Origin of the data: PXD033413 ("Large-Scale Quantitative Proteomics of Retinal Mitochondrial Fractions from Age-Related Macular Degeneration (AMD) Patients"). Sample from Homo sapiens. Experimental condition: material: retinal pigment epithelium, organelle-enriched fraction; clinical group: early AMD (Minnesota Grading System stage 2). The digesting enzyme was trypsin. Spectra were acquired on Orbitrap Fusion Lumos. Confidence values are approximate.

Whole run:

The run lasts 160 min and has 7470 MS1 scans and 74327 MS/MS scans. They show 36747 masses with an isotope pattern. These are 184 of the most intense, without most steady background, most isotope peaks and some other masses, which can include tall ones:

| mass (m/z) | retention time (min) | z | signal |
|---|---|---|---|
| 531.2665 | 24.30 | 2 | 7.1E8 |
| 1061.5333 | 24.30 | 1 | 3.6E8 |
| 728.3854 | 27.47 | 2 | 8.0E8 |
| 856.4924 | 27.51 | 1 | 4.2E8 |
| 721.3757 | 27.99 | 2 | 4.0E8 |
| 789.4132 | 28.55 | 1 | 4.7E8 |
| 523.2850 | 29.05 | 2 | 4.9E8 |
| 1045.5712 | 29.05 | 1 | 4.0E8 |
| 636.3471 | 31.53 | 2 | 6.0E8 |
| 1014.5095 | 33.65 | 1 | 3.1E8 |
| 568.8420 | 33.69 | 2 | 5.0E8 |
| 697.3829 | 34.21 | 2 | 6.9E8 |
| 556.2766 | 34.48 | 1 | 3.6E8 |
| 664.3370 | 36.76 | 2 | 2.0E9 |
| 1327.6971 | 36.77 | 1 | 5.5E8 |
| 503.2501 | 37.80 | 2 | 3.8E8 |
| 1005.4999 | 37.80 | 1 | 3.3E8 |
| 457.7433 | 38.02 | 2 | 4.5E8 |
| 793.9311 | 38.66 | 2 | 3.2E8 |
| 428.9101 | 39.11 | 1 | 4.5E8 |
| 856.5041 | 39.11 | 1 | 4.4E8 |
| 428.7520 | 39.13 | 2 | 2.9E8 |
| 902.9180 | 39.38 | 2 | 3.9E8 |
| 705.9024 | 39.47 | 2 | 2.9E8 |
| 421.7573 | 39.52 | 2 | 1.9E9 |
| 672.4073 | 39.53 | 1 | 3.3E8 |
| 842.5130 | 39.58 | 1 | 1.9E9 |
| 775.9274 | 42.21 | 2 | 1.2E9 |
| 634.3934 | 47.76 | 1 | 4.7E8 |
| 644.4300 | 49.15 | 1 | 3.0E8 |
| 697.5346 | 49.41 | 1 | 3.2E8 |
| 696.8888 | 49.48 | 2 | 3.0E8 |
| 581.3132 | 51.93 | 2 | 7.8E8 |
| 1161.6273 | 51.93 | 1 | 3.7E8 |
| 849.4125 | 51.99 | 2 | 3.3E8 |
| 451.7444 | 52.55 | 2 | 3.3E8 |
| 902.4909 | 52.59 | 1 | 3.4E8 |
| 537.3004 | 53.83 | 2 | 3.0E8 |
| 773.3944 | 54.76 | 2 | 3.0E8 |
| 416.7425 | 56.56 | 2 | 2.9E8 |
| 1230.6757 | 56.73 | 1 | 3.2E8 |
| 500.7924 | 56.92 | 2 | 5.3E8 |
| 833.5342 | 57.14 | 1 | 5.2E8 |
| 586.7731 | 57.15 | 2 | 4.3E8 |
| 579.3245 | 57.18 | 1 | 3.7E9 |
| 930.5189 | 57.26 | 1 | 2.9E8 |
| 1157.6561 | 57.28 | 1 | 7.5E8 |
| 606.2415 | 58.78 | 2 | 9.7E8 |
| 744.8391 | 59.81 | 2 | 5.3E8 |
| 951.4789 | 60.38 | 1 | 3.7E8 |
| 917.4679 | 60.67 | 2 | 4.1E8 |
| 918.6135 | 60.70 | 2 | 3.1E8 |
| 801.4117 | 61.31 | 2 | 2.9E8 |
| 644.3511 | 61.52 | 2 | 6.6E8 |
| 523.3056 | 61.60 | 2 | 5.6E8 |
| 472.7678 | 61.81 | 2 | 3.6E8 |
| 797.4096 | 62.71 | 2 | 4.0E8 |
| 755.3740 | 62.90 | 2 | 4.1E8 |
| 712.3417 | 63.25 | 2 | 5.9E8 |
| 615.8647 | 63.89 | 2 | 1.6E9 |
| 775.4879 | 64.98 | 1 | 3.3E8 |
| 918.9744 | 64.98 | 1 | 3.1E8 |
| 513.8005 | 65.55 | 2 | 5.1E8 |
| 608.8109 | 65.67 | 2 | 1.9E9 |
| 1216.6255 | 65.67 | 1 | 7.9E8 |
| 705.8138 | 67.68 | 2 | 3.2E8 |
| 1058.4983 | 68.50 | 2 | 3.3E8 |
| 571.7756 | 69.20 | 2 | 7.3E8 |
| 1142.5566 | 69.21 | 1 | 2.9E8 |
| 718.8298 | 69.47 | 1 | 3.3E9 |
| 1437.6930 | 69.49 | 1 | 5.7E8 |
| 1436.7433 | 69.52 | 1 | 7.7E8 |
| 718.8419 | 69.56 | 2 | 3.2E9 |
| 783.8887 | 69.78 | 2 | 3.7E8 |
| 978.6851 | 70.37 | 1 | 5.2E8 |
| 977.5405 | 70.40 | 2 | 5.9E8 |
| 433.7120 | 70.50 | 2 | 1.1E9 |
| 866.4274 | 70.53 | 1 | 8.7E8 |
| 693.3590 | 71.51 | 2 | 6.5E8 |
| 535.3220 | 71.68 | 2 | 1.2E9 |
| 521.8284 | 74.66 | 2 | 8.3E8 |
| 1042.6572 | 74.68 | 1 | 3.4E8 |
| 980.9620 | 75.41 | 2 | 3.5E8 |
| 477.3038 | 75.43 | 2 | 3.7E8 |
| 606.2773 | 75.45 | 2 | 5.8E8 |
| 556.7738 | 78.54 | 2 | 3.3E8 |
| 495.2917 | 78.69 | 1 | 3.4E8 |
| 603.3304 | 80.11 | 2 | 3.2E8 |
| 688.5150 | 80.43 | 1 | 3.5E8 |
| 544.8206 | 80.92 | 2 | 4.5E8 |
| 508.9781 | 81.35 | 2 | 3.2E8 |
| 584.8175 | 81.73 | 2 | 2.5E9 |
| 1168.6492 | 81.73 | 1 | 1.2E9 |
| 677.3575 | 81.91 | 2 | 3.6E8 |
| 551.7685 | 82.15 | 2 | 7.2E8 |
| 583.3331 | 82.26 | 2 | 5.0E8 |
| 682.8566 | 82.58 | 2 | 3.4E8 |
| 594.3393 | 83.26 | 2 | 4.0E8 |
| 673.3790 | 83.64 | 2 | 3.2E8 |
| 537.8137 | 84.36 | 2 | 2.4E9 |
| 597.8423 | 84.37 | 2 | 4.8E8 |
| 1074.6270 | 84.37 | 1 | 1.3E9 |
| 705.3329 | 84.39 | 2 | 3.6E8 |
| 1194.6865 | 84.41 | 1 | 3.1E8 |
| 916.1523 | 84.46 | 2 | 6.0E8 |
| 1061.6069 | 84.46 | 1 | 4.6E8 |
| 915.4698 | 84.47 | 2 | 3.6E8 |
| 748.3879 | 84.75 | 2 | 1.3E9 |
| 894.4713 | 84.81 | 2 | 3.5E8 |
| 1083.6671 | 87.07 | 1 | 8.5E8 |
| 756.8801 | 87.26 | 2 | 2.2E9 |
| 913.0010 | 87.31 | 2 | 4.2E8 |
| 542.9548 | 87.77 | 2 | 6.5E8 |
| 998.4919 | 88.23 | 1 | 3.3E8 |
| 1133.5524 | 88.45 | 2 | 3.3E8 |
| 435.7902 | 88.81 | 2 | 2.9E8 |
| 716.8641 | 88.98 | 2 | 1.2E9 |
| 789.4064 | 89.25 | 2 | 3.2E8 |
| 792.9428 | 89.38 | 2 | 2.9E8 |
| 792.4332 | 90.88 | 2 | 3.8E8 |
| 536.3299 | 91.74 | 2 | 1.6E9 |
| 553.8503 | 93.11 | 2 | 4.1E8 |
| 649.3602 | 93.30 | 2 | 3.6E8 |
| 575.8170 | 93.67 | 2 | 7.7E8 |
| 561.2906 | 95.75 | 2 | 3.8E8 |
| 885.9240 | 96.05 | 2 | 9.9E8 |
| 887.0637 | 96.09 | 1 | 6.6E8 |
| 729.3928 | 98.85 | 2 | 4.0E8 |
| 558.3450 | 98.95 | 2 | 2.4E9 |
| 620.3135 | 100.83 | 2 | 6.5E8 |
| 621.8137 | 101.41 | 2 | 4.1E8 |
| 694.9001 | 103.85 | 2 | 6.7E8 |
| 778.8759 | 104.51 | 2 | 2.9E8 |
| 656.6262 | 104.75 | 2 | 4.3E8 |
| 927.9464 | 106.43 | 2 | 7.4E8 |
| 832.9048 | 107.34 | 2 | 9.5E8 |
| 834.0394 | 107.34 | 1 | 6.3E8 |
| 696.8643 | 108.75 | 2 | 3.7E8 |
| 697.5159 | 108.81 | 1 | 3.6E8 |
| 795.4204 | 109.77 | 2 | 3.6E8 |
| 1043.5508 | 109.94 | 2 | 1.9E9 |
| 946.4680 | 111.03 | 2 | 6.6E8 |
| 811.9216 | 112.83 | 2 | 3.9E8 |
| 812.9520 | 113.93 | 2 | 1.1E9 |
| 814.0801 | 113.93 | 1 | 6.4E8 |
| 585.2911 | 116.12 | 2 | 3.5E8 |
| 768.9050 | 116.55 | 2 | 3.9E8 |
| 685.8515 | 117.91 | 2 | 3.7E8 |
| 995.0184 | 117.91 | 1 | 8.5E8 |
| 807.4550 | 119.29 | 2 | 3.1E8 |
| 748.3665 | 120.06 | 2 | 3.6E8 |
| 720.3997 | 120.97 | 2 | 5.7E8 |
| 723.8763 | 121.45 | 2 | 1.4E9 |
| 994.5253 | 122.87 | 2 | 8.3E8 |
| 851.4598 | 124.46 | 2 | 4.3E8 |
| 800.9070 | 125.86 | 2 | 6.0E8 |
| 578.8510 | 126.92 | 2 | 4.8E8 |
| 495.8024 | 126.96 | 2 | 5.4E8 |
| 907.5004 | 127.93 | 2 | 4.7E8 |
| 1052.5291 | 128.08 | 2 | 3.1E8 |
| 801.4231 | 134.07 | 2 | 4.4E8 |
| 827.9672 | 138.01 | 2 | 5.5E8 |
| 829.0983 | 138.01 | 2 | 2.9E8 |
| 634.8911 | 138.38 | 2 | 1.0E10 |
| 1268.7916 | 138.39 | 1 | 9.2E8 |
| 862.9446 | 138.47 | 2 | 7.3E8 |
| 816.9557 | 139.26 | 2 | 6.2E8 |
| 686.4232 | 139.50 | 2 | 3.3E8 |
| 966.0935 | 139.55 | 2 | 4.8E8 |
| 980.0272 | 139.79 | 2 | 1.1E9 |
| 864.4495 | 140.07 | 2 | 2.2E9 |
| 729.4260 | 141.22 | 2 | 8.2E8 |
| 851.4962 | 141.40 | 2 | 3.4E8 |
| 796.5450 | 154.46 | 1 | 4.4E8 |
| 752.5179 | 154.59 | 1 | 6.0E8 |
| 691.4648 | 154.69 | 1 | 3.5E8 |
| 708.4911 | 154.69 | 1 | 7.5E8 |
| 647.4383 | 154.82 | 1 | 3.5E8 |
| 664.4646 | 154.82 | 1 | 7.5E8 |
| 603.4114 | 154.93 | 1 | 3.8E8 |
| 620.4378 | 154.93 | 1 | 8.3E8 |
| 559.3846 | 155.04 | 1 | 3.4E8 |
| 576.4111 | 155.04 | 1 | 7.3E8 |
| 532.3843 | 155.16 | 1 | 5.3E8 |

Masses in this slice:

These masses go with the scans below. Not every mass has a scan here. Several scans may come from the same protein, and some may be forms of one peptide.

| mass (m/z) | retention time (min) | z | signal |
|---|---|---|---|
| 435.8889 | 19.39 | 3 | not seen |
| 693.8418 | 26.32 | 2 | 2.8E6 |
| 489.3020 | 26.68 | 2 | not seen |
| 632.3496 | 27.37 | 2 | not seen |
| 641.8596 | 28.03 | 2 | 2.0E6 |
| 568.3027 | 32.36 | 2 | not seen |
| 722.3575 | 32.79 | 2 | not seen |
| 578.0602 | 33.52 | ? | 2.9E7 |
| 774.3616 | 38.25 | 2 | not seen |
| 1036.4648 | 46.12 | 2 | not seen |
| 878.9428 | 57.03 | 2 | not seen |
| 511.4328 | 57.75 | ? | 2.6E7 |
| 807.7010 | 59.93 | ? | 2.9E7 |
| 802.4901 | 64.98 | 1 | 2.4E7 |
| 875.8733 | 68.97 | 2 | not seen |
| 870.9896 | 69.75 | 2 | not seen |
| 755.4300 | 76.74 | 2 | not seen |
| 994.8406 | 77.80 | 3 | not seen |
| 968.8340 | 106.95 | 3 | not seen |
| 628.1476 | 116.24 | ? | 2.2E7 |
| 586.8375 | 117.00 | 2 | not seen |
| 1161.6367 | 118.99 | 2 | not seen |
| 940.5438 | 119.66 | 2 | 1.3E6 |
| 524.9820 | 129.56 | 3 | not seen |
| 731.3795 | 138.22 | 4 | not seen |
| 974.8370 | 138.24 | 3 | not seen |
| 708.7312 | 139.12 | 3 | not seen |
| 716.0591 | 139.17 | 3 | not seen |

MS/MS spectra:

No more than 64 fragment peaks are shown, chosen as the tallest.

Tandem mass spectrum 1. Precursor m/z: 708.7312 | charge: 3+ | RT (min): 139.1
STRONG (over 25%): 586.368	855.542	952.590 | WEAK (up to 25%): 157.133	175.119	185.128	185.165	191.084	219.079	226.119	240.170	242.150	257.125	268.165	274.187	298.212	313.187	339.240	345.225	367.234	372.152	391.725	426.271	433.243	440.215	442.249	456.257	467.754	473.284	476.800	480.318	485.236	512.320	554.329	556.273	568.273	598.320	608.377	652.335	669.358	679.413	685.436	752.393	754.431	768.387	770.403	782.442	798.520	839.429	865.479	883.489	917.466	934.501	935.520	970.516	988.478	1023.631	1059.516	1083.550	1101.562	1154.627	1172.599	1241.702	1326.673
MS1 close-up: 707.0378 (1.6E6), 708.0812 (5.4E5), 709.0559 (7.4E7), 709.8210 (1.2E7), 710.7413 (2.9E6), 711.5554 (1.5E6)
Identified fragments: 157.133 = a2 | 175.119 = y1 | 185.128 = b2 | 191.084 = int SM-CO | 219.079 = int SM | 226.119 = int APG | 242.150 = int LQ | 257.125 = int QQ | 268.165 = int PGL | 274.187 = y2 | 298.212 = b3 | 313.187 = int ALQ | 345.225 = y3 | 367.234 = int PGLV | 372.152 = int QQD | 426.271 = b4 | 456.257 = y4-NH3 | 473.284 = y4 | 476.800 = y9^2+ | 480.318 = int PGLVI | 485.236 = int LQQD | 512.320 = y10^2+ | 554.329 = b5 | 586.368 = y5 | 608.377 = int PGLVIQ | 652.335 = b6-NH3 | 669.358 = b6 | 685.436 = y6 | 782.442 = b7 | 798.520 = y7 | 855.542 = y8 | 865.479 = b8-H2O | 883.489 = b8 | 952.590 = y9 | 970.516 = b9 | 1023.631 = y10 | 1083.550 = b10-H2O | 1101.562 = b10 | 1172.599 = b11 | 1241.702 = y12 | 1326.673 = b13
Best match: LALQQDLTSMAPGLVIQAVR [high, 99%]
Source protein: Erlin-2 (ERLIN2, O94905)

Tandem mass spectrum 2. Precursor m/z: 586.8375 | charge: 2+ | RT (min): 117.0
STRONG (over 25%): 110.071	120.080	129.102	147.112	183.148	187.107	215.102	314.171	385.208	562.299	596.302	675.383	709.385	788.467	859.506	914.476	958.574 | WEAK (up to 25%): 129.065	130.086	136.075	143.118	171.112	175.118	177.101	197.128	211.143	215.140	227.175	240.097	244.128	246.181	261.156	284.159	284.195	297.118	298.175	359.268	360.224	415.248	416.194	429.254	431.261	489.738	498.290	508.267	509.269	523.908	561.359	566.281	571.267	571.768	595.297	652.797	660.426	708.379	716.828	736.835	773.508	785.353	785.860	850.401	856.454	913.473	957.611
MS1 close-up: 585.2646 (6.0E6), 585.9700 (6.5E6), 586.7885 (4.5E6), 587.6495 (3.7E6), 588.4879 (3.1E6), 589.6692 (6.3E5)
Identified fragments: 129.102 = y1-H2O | 130.086 = y1-NH3 | 143.118 = int VA-CO | 147.112 = y1 | 171.112 = int VA | 187.107 = a2 | 215.102 = b2 | 227.175 = int II | 244.128 = y2-NH3 | 261.156 = y2 | 284.195 = int VAI | 314.171 = b3 | 360.224 = y3 | 385.208 = b4 | 416.194 = int MAVN | 429.254 = int AIIM | 431.261 = y4 | 498.290 = b5 | 562.299 = y5 | 675.383 = y6 | 788.467 = y7 | 859.506 = y8 | 958.574 = y9
Best match: DVVAIIMAVNK [high, 99%]
Source protein: Rod cGMP-specific 3',5'-cyclic phosphodiesterase subunit alpha (PDE6A, P16499)

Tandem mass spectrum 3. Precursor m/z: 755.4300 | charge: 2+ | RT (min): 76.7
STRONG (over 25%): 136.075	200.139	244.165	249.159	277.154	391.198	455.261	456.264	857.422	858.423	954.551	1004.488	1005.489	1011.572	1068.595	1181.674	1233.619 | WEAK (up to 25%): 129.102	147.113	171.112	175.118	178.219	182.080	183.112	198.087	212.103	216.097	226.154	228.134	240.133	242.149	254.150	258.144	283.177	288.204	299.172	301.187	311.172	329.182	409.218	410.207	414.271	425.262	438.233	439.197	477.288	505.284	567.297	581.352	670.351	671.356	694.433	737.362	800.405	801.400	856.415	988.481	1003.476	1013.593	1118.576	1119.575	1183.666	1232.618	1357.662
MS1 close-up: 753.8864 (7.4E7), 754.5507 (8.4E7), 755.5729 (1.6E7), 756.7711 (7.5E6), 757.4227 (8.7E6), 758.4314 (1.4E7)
Identified fragments: 136.075 = immonium Y | 171.112 = b2 | 175.118 = y1 | 198.087 = int GSA-H2O | 212.103 = int GGP | 216.097 = int GSA | 228.134 = int LGG | 240.133 = b3-H2O | 242.149 = int ALG | 258.144 = b3 | 288.204 = y2 | 299.172 = int ALGG | 301.187 = a4 | 311.172 = b4-H2O | 329.182 = b4 | 425.262 = y3 | 581.352 = y5 | 694.433 = y6 | 954.551 = y8 | 1011.572 = y9 | 1068.595 = y10 | 1181.674 = y11
Best match: LGSALGGPYLGVHLR [high, 99%]
Source protein: GDP-fucose protein O-fucosyltransferase 2 (POFUT2, Q9Y2G5)
Probable co-eluting peptide: YLNIFGESQPNPK, charge 2, m/z 753.88; its peaks: 147.113 = y1 | 244.165 = y2 | 277.154 = b2 | 391.198 = b3 | 455.261 = y4 | 670.351 = y6 | 856.415 = y8

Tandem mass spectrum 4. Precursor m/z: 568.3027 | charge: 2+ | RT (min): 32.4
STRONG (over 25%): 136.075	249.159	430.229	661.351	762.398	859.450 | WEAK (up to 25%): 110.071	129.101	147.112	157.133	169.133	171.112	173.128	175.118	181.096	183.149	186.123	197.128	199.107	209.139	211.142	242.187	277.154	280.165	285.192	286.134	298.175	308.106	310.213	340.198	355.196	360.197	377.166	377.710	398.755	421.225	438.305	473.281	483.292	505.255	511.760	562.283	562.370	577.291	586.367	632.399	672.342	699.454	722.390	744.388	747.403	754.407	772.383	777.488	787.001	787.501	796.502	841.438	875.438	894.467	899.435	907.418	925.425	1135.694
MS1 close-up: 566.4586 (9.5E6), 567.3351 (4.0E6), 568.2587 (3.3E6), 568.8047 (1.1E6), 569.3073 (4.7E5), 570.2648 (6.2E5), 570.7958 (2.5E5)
Identified fragments: 136.075 = immonium Y | 171.112 = int PT-CO | 181.096 = int PT-H2O | 186.123 = int GK | 199.107 = int PT | 249.159 = a2 | 277.154 = b2 | 280.165 = int PTV-H2O | 285.192 = int VGK | 298.175 = int PTV | 355.196 = int PTVG | 377.166 = y4 | 421.225 = y9-H2O^2+ | 430.229 = y9^2+ | 483.292 = int PTVGK | 505.255 = y5 | 511.760 = y10^2+ | 562.283 = y6 | 661.351 = y7 | 744.388 = y8-H2O | 762.398 = y8 | 841.438 = y9-H2O | 859.450 = y9
Best match: LYPTVGKPSSS [high, 99%]
Source protein: Mitochondrial fission process protein 1 (MTFP1, Q9UDX5)

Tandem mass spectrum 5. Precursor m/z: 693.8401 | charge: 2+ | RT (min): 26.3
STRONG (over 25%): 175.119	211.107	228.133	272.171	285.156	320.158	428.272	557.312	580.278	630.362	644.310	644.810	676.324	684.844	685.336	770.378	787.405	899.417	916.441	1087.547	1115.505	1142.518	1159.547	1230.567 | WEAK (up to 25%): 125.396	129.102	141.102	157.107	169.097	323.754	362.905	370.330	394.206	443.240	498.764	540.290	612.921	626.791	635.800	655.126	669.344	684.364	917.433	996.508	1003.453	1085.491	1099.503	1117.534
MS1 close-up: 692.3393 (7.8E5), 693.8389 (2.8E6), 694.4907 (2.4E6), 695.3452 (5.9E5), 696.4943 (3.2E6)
Identified fragments: no ion series assigned
Best match: no reliable match

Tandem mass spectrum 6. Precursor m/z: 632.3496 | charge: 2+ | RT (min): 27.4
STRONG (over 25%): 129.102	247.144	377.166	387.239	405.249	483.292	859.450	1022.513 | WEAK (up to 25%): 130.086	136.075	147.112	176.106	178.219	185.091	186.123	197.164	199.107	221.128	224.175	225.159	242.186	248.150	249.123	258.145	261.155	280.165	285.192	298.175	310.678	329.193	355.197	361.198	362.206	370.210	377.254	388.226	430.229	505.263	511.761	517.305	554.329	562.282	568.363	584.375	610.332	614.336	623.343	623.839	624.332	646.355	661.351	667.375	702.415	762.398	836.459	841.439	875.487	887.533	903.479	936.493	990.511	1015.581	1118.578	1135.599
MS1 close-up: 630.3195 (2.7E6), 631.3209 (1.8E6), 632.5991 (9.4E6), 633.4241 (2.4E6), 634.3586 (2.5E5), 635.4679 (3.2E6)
Compared with scan 4, the neutral mass is about 128.09 Da heavier. The peaks in common include scan 4's y4, y5, y6, y7, y8, y9, y9^2+ and y10^2+. Moved by the same mass: scan 4's b2 to 405.249 (b3 here).
Identified fragments: 136.075 = immonium Y | 185.091 = int PS | 186.123 = int GK | 199.107 = int PT | 224.175 = b2-H2O | 225.159 = b2-NH3 | 242.186 = b2 | 258.145 = int TVG | 280.165 = int PTV-H2O | 285.192 = int VGK | 298.175 = int PTV | 355.197 = int PTVG | 370.210 = int GKPS | 377.166 = y4 | 377.254 = a3 | 387.239 = b3-H2O | 388.226 = b3-NH3 | 405.249 = b3 | 430.229 = y9^2+ | 483.292 = int PTVGK | 505.263 = y5 | 511.761 = y10^2+ | 562.282 = y6 | 623.343 = precursor-H2O^2+ | 623.839 = precursor-NH3^2+ | 661.351 = y7 | 702.415 = b6 | 762.398 = y8 | 841.439 = y9-H2O | 859.450 = y9 | 887.533 = b8 | 1022.513 = y10 | 1118.578 = y11-NH3 | 1135.599 = y11
Best match: KLYPTVGKPSSS [high, 99%]
Source protein: Mitochondrial fission process protein 1 (MTFP1, Q9UDX5)

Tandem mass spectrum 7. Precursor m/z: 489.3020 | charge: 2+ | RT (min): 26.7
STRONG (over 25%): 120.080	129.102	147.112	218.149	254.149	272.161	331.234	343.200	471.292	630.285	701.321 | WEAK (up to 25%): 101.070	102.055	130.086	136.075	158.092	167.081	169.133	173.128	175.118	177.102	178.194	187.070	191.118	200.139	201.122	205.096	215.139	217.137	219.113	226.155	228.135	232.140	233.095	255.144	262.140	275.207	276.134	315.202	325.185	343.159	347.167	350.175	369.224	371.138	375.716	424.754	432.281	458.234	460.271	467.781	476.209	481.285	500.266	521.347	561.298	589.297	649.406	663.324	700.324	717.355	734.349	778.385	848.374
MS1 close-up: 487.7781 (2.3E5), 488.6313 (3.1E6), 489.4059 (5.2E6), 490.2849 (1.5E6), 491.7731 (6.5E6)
Identified fragments: no ion series assigned
Best match: no reliable match

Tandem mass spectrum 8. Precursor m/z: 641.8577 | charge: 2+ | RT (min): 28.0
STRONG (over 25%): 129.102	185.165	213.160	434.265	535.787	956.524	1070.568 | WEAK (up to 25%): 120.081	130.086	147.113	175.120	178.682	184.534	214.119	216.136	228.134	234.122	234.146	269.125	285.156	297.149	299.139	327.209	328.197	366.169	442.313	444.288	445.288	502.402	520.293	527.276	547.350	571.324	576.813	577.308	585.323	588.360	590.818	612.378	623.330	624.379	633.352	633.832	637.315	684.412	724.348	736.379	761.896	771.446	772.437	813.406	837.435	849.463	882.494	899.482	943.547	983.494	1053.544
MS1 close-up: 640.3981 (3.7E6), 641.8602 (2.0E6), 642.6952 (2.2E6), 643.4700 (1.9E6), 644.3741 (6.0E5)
Identified fragments: 129.102 = y1-H2O | 130.086 = y1-NH3 | 147.113 = y1 | 185.165 = a2 | 213.160 = b2 | 214.119 = int VN | 216.136 = y2-H2O | 234.146 = y2 | 327.209 = b3 | 434.265 = y4 | 527.276 = y10-NH3^2+ | 535.787 = y10^2+ | 547.350 = y5 | 576.813 = y11-NH3^2+ | 585.323 = y11^2+ | 633.352 = precursor-NH3^2+ | 684.412 = y6 | 736.379 = b7 | 771.446 = y7 | 849.463 = b8 | 956.524 = y9 | 1053.544 = y10-NH3 | 1070.568 = y10
Best match: LVNGQSHISLSK [high, 99%]
Source protein: Complement C4-B (C4B, P0C0L5) (or a close relative)

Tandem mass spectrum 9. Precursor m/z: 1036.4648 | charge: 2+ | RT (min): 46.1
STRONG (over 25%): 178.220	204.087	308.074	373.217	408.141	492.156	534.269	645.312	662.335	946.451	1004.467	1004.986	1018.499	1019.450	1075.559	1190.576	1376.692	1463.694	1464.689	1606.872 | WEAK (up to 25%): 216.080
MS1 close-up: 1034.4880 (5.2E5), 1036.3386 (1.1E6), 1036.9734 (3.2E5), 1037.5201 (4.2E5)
Identified fragments: 308.074 = b2 | 492.156 = b4-H2O | 534.269 = y4 | 645.312 = y5-NH3 | 662.335 = y5 | 1004.467 = precursor-CH4SO^2+ | 1075.559 = y9 | 1190.576 = y10 | 1463.694 = y12 | 1464.689 = y12 isotope
Best match: C[Carbamidomethyl]M[Oxidation]TTVSWDGDKLQC[Carbamidomethyl]VQK [fairly high, 90%]
Source protein: Retinol-binding protein 1 (RBP1, P09455)

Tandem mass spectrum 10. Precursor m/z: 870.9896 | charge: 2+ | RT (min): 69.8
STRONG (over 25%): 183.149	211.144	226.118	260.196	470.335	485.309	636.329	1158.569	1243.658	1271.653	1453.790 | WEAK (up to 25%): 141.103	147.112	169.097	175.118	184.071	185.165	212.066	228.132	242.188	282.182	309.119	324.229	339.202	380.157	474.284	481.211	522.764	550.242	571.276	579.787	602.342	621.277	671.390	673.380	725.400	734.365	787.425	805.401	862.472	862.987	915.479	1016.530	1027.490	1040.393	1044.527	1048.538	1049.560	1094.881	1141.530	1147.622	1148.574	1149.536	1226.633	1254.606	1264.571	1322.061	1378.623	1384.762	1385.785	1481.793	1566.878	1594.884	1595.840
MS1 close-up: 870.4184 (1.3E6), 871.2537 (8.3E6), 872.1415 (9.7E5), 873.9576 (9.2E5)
Identified fragments: 147.112 = y1 | 183.149 = int LP-CO | 211.144 = int LP | 242.188 = y2-H2O | 260.196 = y2 | 324.229 = int LPI | 470.335 = y4 | 474.284 = b4 | 522.764 = b9^2+ | 571.276 = b10-NH3^2+ | 579.787 = b10^2+ | 602.342 = b5 | 636.329 = b11^2+ | 673.380 = b6 | 787.425 = b7 | 862.472 = precursor-NH3^2+ | 915.479 = b8 | 1016.530 = a9 | 1027.490 = b9-NH3 | 1044.527 = b9 | 1141.530 = b10-NH3 | 1158.569 = b10 | 1243.658 = a11 | 1271.653 = b11 | 1453.790 = a13 | 1481.793 = b13 | 1566.878 = y14-H2O | 1594.884 = b14
Best match: RAVFQANQENLPILK [high, 99%]
Source protein: Sodium/potassium-transporting ATPase subunit alpha-1 (ATP1A1, P05023)

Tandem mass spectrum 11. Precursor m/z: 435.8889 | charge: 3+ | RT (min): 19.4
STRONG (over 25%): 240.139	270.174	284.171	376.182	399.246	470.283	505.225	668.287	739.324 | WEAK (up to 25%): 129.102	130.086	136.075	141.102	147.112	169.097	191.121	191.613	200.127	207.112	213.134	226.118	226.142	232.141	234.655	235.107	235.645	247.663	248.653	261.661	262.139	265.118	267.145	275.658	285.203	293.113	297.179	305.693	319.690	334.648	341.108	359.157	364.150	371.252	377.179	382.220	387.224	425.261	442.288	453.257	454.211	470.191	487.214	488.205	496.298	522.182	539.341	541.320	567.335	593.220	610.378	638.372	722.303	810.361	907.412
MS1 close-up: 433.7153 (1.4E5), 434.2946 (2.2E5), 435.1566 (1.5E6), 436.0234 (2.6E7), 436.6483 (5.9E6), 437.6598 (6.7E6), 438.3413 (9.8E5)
Identified fragments: 129.102 = y1-H2O | 130.086 = y1-NH3 | 136.075 = immonium Y | 141.102 = int PA-CO | 147.112 = y1 | 169.097 = int PA | 191.121 = b3-H2O^2+ | 191.613 = b3-NH3^2+ | 200.127 = b3^2+ | 207.112 = int AY-CO | 235.107 = int AY | 240.139 = b4-NH3^2+ | 248.653 = b4^2+ | 262.139 = y2 | 265.118 = int YE-CO | 275.658 = b5-NH3^2+ | 284.171 = b5^2+ | 285.203 = b2 | 293.113 = int YE | 319.690 = b6^2+ | 334.648 = y5^2+ | 359.157 = y3-NH3 | 364.150 = int AYE | 371.252 = a3 | 376.182 = y3 | 382.220 = b3-NH3 | 399.246 = b3 | 454.211 = y8^2+ | 487.214 = y4-H2O | 496.298 = b4 | 505.225 = y4 | 522.182 = int YEND | 539.341 = a5 | 567.335 = b5 | 610.378 = a6 | 638.372 = b6 | 668.287 = y5 | 722.303 = y6-NH3 | 739.324 = y6 | 810.361 = y7 | 907.412 = y8
Best match: RKNPAAYENDK [high, 99%]
Source protein: Cytochrome b-c1 complex subunit 8 (UQCRQ, O14949)

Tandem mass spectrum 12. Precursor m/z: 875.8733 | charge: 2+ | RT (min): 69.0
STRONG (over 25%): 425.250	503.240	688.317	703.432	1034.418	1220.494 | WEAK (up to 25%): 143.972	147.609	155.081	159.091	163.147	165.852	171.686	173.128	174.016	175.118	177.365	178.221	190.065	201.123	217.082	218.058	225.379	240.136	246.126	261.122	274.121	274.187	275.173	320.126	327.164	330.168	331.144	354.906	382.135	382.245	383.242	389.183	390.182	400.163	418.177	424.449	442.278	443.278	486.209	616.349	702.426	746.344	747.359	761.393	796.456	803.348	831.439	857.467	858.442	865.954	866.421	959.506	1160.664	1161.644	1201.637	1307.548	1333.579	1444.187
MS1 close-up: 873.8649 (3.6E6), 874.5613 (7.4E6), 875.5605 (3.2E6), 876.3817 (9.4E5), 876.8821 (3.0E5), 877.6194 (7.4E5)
Identified fragments: 159.091 = immonium W | 173.128 = a2 | 175.118 = y1 | 201.123 = b2 | 240.136 = b3-H2O | 331.144 = int LGC[Carbamidomethyl] | 390.182 = a4 | 400.163 = b4-H2O | 418.177 = b4 | 486.209 = y4-NH3 | 503.240 = y4 | 688.317 = y6 | 803.348 = y7 | 1034.418 = y9 | 1220.494 = y10 | 1333.579 = y11
Best match: SLGC[Carbamidomethyl]LWC[Carbamidomethyl]ADGQPAC[Carbamidomethyl]R [high, 99%]
Source protein: Plexin-B3 (PLXNB3, Q9ULL4)

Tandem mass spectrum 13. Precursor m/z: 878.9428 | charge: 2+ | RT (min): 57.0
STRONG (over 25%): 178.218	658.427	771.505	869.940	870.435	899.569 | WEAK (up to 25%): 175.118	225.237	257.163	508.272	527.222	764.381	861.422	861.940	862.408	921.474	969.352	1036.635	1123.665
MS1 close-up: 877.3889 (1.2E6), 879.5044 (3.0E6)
Identified fragments: 175.118 = y1 | 658.427 = y6 | 771.505 = y7 | 869.940 = precursor-H2O^2+ | 870.435 = precursor-NH3^2+ | 899.569 = y8 | 969.352 = b9-NH3 | 1036.635 = y9 | 1123.665 = y10
Best match: QSSEDSSHQISALVLR [fairly high, 90%]
Source protein: Rab GTPase-binding effector protein 1 (RABEP1, Q15276)

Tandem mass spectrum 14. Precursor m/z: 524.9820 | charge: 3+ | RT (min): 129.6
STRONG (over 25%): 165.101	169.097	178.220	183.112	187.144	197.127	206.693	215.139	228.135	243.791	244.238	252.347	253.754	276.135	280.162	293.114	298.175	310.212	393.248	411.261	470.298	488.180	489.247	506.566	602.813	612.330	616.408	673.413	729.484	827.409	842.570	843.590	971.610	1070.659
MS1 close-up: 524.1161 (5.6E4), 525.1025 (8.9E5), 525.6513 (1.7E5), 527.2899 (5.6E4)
Identified fragments: 228.135 = b2 | 470.298 = int LLDK | 489.247 = int NFQV | 616.408 = y5 | 673.413 = y11^2+ | 729.484 = y6 | 842.570 = y7 | 971.610 = y8
Best match: LNFQVELLLDKLK [fairly high, 90%]
Source protein: Integrin alpha-V (ITGAV, P06756)

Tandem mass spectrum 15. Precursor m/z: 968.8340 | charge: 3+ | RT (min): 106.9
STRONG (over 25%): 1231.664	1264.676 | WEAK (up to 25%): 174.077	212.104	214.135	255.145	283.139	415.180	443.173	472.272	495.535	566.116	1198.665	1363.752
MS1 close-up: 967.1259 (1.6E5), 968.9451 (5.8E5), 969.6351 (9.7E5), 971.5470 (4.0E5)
Identified fragments: 212.104 = b3 | 255.145 = a4 | 283.139 = b4 | 443.173 = b5 | 1231.664 = y23^2+ | 1264.676 = y11 | 1363.752 = y12
Best match: GPGAC[Carbamidomethyl]PQVEGLAGPHLVPVGWESHLALR [low, 60%]
Source protein: Plexin-B3 (PLXNB3, Q9ULL4), if the peptide is right

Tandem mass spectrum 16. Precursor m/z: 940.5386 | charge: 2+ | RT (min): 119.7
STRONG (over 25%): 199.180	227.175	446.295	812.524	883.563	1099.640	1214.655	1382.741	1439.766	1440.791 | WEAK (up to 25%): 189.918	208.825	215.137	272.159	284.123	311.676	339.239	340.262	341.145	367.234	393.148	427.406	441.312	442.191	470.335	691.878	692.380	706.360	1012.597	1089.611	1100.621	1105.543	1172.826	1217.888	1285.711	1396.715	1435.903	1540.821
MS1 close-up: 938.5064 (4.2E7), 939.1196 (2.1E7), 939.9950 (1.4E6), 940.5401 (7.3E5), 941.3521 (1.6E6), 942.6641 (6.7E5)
Identified fragments: 199.180 = a2 | 215.137 = int LT | 227.175 = b2 | 272.159 = int LTG | 284.123 = int PAD | 340.262 = b3 | 341.145 = int GPAD | 367.234 = int PGLV | 441.312 = b4 | 446.295 = y4 | 691.878 = y14^2+ | 692.380 = y14^2+ isotope | 812.524 = y8 | 883.563 = y9 | 1012.597 = y10 | 1099.640 = y11 | 1214.655 = y12 | 1285.711 = y13 | 1382.741 = y14 | 1439.766 = y15 | 1540.821 = y16
Best match: ILLTGPADSEAPGLVSVIK [high, 99%]
Source protein: Protein FAM234A (FAM234A, Q9H0X4)

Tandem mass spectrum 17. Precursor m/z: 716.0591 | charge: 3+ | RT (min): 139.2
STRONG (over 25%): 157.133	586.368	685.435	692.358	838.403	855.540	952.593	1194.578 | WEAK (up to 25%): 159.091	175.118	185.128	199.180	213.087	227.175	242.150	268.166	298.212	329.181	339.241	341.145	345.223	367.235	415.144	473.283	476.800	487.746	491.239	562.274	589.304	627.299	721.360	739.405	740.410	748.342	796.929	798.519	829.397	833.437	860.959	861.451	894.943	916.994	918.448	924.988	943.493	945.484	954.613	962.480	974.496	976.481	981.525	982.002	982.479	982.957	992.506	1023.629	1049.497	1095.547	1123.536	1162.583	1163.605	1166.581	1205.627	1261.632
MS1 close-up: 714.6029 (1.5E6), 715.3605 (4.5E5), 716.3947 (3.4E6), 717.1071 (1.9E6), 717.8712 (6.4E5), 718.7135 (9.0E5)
Compared with scan 1, the neutral mass is about 21.98 Da heavier. The peaks in common include scan 1's y4, y5, y6, y7, y8, y9, y9^2+ and y10. Moved by the same mass: that scan's b9 to 992.506, b10 to 1123.536, b11 to 1194.578.
Identified fragments: 157.133 = a2 | 175.118 = y1 | 185.128 = b2 | 242.150 = int LQ | 268.166 = int PGL | 298.212 = b3 | 345.223 = y3 | 367.235 = int PGLV | 473.283 = y4 | 476.800 = y9^2+ | 586.368 = y5 | 685.435 = y6 | 796.929 = y15^2+ | 798.519 = y7 | 855.540 = y8 | 860.959 = y16^2+ | 924.988 = y17^2+ | 952.593 = y9 | 974.496 = b9-H2O | 981.525 = y18^2+ | 992.506 = b9 | 1023.629 = y10 | 1095.547 = a10 | 1123.536 = b10 | 1166.581 = a11 | 1194.578 = b11
Best match: LALQQDLTSMAPGLVIQAVR plus a sodium ion in place of a proton (+21.982 Da), site not determined [fairly high, 90%]
Source protein: Erlin-2 (ERLIN2, O94905)

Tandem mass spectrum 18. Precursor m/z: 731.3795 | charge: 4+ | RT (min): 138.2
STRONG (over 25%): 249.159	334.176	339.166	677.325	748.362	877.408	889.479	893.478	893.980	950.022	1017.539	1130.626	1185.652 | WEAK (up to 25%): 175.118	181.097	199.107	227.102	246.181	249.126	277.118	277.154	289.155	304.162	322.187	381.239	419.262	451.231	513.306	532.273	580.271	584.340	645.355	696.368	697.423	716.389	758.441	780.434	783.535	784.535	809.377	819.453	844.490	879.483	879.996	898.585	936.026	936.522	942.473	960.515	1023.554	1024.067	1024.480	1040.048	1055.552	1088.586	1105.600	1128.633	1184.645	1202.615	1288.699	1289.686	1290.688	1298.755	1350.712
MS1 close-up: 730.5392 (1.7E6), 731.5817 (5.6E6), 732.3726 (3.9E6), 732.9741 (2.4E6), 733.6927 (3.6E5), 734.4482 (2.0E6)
Identified fragments: 175.118 = y1 | 199.107 = b4-NH3^2+ | 322.187 = y2 | 339.166 = y5^2+ | 451.231 = y3 | 513.306 = b5 | 580.271 = y4 | 584.340 = b6 | 677.325 = y5 | 697.423 = b7 | 748.362 = y6 | 780.434 = b15^2+ | 844.490 = b8 | 877.408 = y7 | 893.478 = b17^2+ | 893.980 = b17^2+ isotope | 950.022 = b18^2+ | 1023.554 = b19^2+ | 1024.480 = y8
Best match: KGDLVAIFPPVLHGDPEIFEAPEEFR [high, 99%]
Source protein: Cytochrome P450 7B1 (CYP7B1, O75881)

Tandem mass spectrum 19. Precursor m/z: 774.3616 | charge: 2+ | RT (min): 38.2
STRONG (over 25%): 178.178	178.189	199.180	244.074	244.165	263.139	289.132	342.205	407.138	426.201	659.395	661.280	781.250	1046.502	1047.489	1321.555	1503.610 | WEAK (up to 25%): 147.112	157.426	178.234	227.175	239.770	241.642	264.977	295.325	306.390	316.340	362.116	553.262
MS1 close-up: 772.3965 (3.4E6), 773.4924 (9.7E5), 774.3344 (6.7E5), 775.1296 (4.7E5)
Identified fragments: 147.112 = y1 | 199.180 = a2 | 227.175 = b2 | 244.165 = y2 | 342.205 = b3 | 661.280 = y11^2+ | 1046.502 = y9 | 1321.555 = y11
Best match: LLDC[Carbamidomethyl]GEDNVC[Carbamidomethyl]KPK [fairly high, 85%]
Source protein: Integrin alpha-V (ITGAV, P06756)

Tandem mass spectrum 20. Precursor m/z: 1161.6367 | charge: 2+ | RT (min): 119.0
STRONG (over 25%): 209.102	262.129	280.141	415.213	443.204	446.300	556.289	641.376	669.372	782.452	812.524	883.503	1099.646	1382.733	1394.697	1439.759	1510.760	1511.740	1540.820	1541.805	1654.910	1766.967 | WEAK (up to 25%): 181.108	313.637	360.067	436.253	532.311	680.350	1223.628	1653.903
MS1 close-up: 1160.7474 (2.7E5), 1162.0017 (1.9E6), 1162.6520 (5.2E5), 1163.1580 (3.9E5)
Compared with scan 16, this peptide measures about 442.20 Da heavier. Recurring here: that scan's y4, y8, y11, y14, y15 and y16. Shifted by that mass: that scan's b2 to 669.372 (b6 here), b3 to 782.452 (b7 here), b4 to 883.503 (b8 here).
Identified fragments: 181.108 = a2 | 209.102 = b2 | 262.129 = b3-H2O | 280.141 = b3 | 443.204 = b4 | 446.300 = y4 | 556.289 = b5 | 641.376 = a6 | 669.372 = b6 | 782.452 = b7 | 812.524 = y8 | 883.503 = b8 | 1099.646 = y11 | 1223.628 = b12 | 1382.733 = y14 | 1439.759 = y15 | 1510.760 = b15 | 1540.820 = y16 | 1653.903 = y17 | 1654.910 = y17 isotope | 1766.967 = y18
Best match: HAAYILLTGPADSEAPGLVSVIK [high, 99%]
Source protein: Protein FAM234A (FAM234A, Q9H0X4)

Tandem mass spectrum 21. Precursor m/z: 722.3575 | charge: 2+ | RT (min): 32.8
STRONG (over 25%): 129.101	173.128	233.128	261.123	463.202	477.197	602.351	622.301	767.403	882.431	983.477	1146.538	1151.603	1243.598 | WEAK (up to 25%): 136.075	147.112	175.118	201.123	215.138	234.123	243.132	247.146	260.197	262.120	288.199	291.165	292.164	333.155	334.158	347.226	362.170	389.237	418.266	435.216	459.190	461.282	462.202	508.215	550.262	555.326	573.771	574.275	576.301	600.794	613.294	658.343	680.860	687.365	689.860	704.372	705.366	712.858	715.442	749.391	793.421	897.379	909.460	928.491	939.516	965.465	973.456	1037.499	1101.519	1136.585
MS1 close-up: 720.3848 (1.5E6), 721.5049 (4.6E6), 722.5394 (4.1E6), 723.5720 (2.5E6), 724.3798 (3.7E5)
Identified fragments: 129.101 = y1-H2O | 136.075 = immonium Y | 147.112 = y1 | 173.128 = a2 | 201.123 = b2 | 233.128 = int PY-CO | 260.197 = y2 | 261.123 = int PY | 347.226 = y3 | 362.170 = int PYT | 418.266 = y4 | 477.197 = int PYTD | 508.215 = int PDHAS | 555.326 = y5 | 573.771 = y10^2+ | 613.294 = y11-H2O^2+ | 622.301 = y11^2+ | 749.391 = y7-H2O | 767.403 = y7 | 882.431 = y8 | 965.465 = y9-H2O | 983.477 = y9 | 1146.538 = y10 | 1243.598 = y11
Best match: TVPYTDPDHASLK [high, 99%]
Source protein: Presequence protease, mitochondrial (PITRM1, Q5JRX3)

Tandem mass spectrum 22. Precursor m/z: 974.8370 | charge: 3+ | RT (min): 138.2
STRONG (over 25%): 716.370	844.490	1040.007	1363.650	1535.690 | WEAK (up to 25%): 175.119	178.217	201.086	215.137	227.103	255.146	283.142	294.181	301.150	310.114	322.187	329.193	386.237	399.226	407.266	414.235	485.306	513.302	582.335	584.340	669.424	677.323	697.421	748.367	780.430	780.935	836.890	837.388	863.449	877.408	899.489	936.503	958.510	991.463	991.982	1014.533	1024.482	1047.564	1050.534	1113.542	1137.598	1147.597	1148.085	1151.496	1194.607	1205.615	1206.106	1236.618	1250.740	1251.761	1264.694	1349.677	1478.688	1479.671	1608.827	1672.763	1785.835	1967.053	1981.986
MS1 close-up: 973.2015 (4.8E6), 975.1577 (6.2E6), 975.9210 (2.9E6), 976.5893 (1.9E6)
The same neutral mass as scan 18, in a different charge state and at about the same time. Recurring here: scan 18's b8, b15^2+, y1, y2, y5, y6, y7 and y8.
Identified fragments: 175.119 = y1 | 201.086 = int EA | 227.103 = int PE | 283.142 = b3-H2O | 294.181 = int PPV | 301.150 = b3 | 310.114 = int HGD | 322.187 = y2 | 386.237 = a4 | 399.226 = int DLVA | 407.266 = int PPVL | 414.235 = b4 | 485.306 = a5 | 513.302 = b5 | 584.340 = b6 | 669.424 = a7 | 677.323 = y5 | 697.421 = b7 | 748.367 = y6 | 780.430 = b15^2+ | 780.935 = b15^2+ isotope | 836.890 = y14^2+ | 837.388 = y14^2+ isotope | 844.490 = b8 | 877.408 = y7 | 1014.533 = b19-H2O^2+ | 1024.482 = y8 | 1040.007 = y18^2+ | 1113.542 = y19^2+ | 1205.615 = y21^2+ | 1250.740 = b12 | 1363.650 = y11 | 1478.688 = y12 | 1535.690 = y13 | 1672.763 = y14 | 1785.835 = y15 | 1981.986 = y17
Best match: KGDLVAIFPPVLHGDPEIFEAPEEFR [high, 99%]
Source protein: Cytochrome P450 7B1 (CYP7B1, O75881)

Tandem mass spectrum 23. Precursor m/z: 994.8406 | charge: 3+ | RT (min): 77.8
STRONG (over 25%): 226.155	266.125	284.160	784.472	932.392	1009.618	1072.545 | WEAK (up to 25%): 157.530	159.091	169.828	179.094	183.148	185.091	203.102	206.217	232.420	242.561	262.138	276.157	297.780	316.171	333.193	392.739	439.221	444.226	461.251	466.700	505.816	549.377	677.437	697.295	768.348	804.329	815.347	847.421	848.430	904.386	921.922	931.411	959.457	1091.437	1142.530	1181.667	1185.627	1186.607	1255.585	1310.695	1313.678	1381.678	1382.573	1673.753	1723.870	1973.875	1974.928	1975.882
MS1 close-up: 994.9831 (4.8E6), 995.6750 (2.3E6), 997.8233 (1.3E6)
Identified fragments: 159.091 = immonium W | 185.091 = b2-H2O | 203.102 = b2 | 226.155 = int PK | 284.160 = b3-H2O | 333.193 = y2 | 392.739 = y6^2+ | 444.226 = y3-NH3 | 461.251 = y3 | 549.377 = int PKPLI | 677.437 = int PKPLIQ | 784.472 = y6 | 959.457 = b9 | 1009.618 = y8 | 1072.545 = b10 | 1181.667 = y10 | 1185.627 = b11 | 1186.607 = y21-H2O^2+ | 1313.678 = b12
Best match: TTVYQGHTALLQC[Carbamidomethyl]EAQGDPKPLIQWK [fairly high, 90%]
Source protein: Inactive tyrosine-protein kinase 7 (PTK7, Q13308)
Probable co-eluting peptide: RSMDEANQPLLTDQYQC[Carbamidomethyl]YAEEYEK, charge 3, m/z 994.43; its peaks: 276.157 = y2 | 439.221 = y3 | 804.329 = b7 | 932.392 = b8 | 1091.437 = y8 | 1142.530 = b10

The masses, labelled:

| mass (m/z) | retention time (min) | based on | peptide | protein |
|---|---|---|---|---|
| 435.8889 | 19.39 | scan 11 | RKNPAAYENDK | UQCRQ |
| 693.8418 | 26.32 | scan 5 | no label | - |
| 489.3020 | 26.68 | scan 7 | no label | - |
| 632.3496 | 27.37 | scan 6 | KLYPTVGKPSSS | MTFP1 |
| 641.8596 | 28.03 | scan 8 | LVNGQSHISLSK | C4B (or a close relative) |
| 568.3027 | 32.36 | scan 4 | LYPTVGKPSSS | MTFP1 |
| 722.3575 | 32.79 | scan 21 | TVPYTDPDHASLK | PITRM1 |
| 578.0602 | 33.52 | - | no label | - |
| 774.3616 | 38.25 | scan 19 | LLDC[Carbamidomethyl]GEDNVC[Carbamidomethyl]KPK | ITGAV |
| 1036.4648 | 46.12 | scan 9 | C[Carbamidomethyl]M[Oxidation]TTVSWDGDKLQC[Carbamidomethyl]VQK | RBP1 |
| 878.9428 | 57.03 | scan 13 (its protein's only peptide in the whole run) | QSSEDSSHQISALVLR | RABEP1 (rests on one peptide) |
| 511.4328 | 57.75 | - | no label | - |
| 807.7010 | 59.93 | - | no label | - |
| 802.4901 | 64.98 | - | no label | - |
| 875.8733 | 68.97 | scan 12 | SLGC[Carbamidomethyl]LWC[Carbamidomethyl]ADGQPAC[Carbamidomethyl]R | PLXNB3 |
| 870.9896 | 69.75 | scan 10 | RAVFQANQENLPILK | ATP1A1 |
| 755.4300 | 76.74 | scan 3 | LGSALGGPYLGVHLR | POFUT2 |
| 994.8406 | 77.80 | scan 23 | TTVYQGHTALLQC[Carbamidomethyl]EAQGDPKPLIQWK | PTK7 |
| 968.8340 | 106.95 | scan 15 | GPGAC[Carbamidomethyl]PQVEGLAGPHLVPVGWESHLALR (uncertain) | PLXNB3, if the peptide is right |
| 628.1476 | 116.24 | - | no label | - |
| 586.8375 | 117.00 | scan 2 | DVVAIIMAVNK | PDE6A |
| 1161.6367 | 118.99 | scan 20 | HAAYILLTGPADSEAPGLVSVIK | FAM234A |
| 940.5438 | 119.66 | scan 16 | ILLTGPADSEAPGLVSVIK | FAM234A |
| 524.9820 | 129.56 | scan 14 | LNFQVELLLDKLK | ITGAV |
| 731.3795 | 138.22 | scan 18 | KGDLVAIFPPVLHGDPEIFEAPEEFR | CYP7B1 |
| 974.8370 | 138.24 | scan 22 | KGDLVAIFPPVLHGDPEIFEAPEEFR | CYP7B1 |
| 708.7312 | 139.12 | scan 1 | LALQQDLTSMAPGLVIQAVR | ERLIN2 |
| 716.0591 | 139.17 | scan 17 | LALQQDLTSMAPGLVIQAVR and a sodium ion in place of a proton (+21.982 Da), position not fixed by the fragments | ERLIN2 |

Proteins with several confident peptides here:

- Scans 4 and 6: 2 peptides of Mitochondrial fission process protein 1 (MTFP1, Q9UDX5). These scans cover residues 155-166 of its 166 residues.
- Scans 14 and 19: 2 peptides of Integrin alpha-V (ITGAV, P06756). These scans cover residues 521-533 and 623-635 of its 1048 residues.
- Scans 16 and 20: 2 peptides of Protein FAM234A (FAM234A, Q9H0X4). These scans cover residues 491-513 of its 552 residues.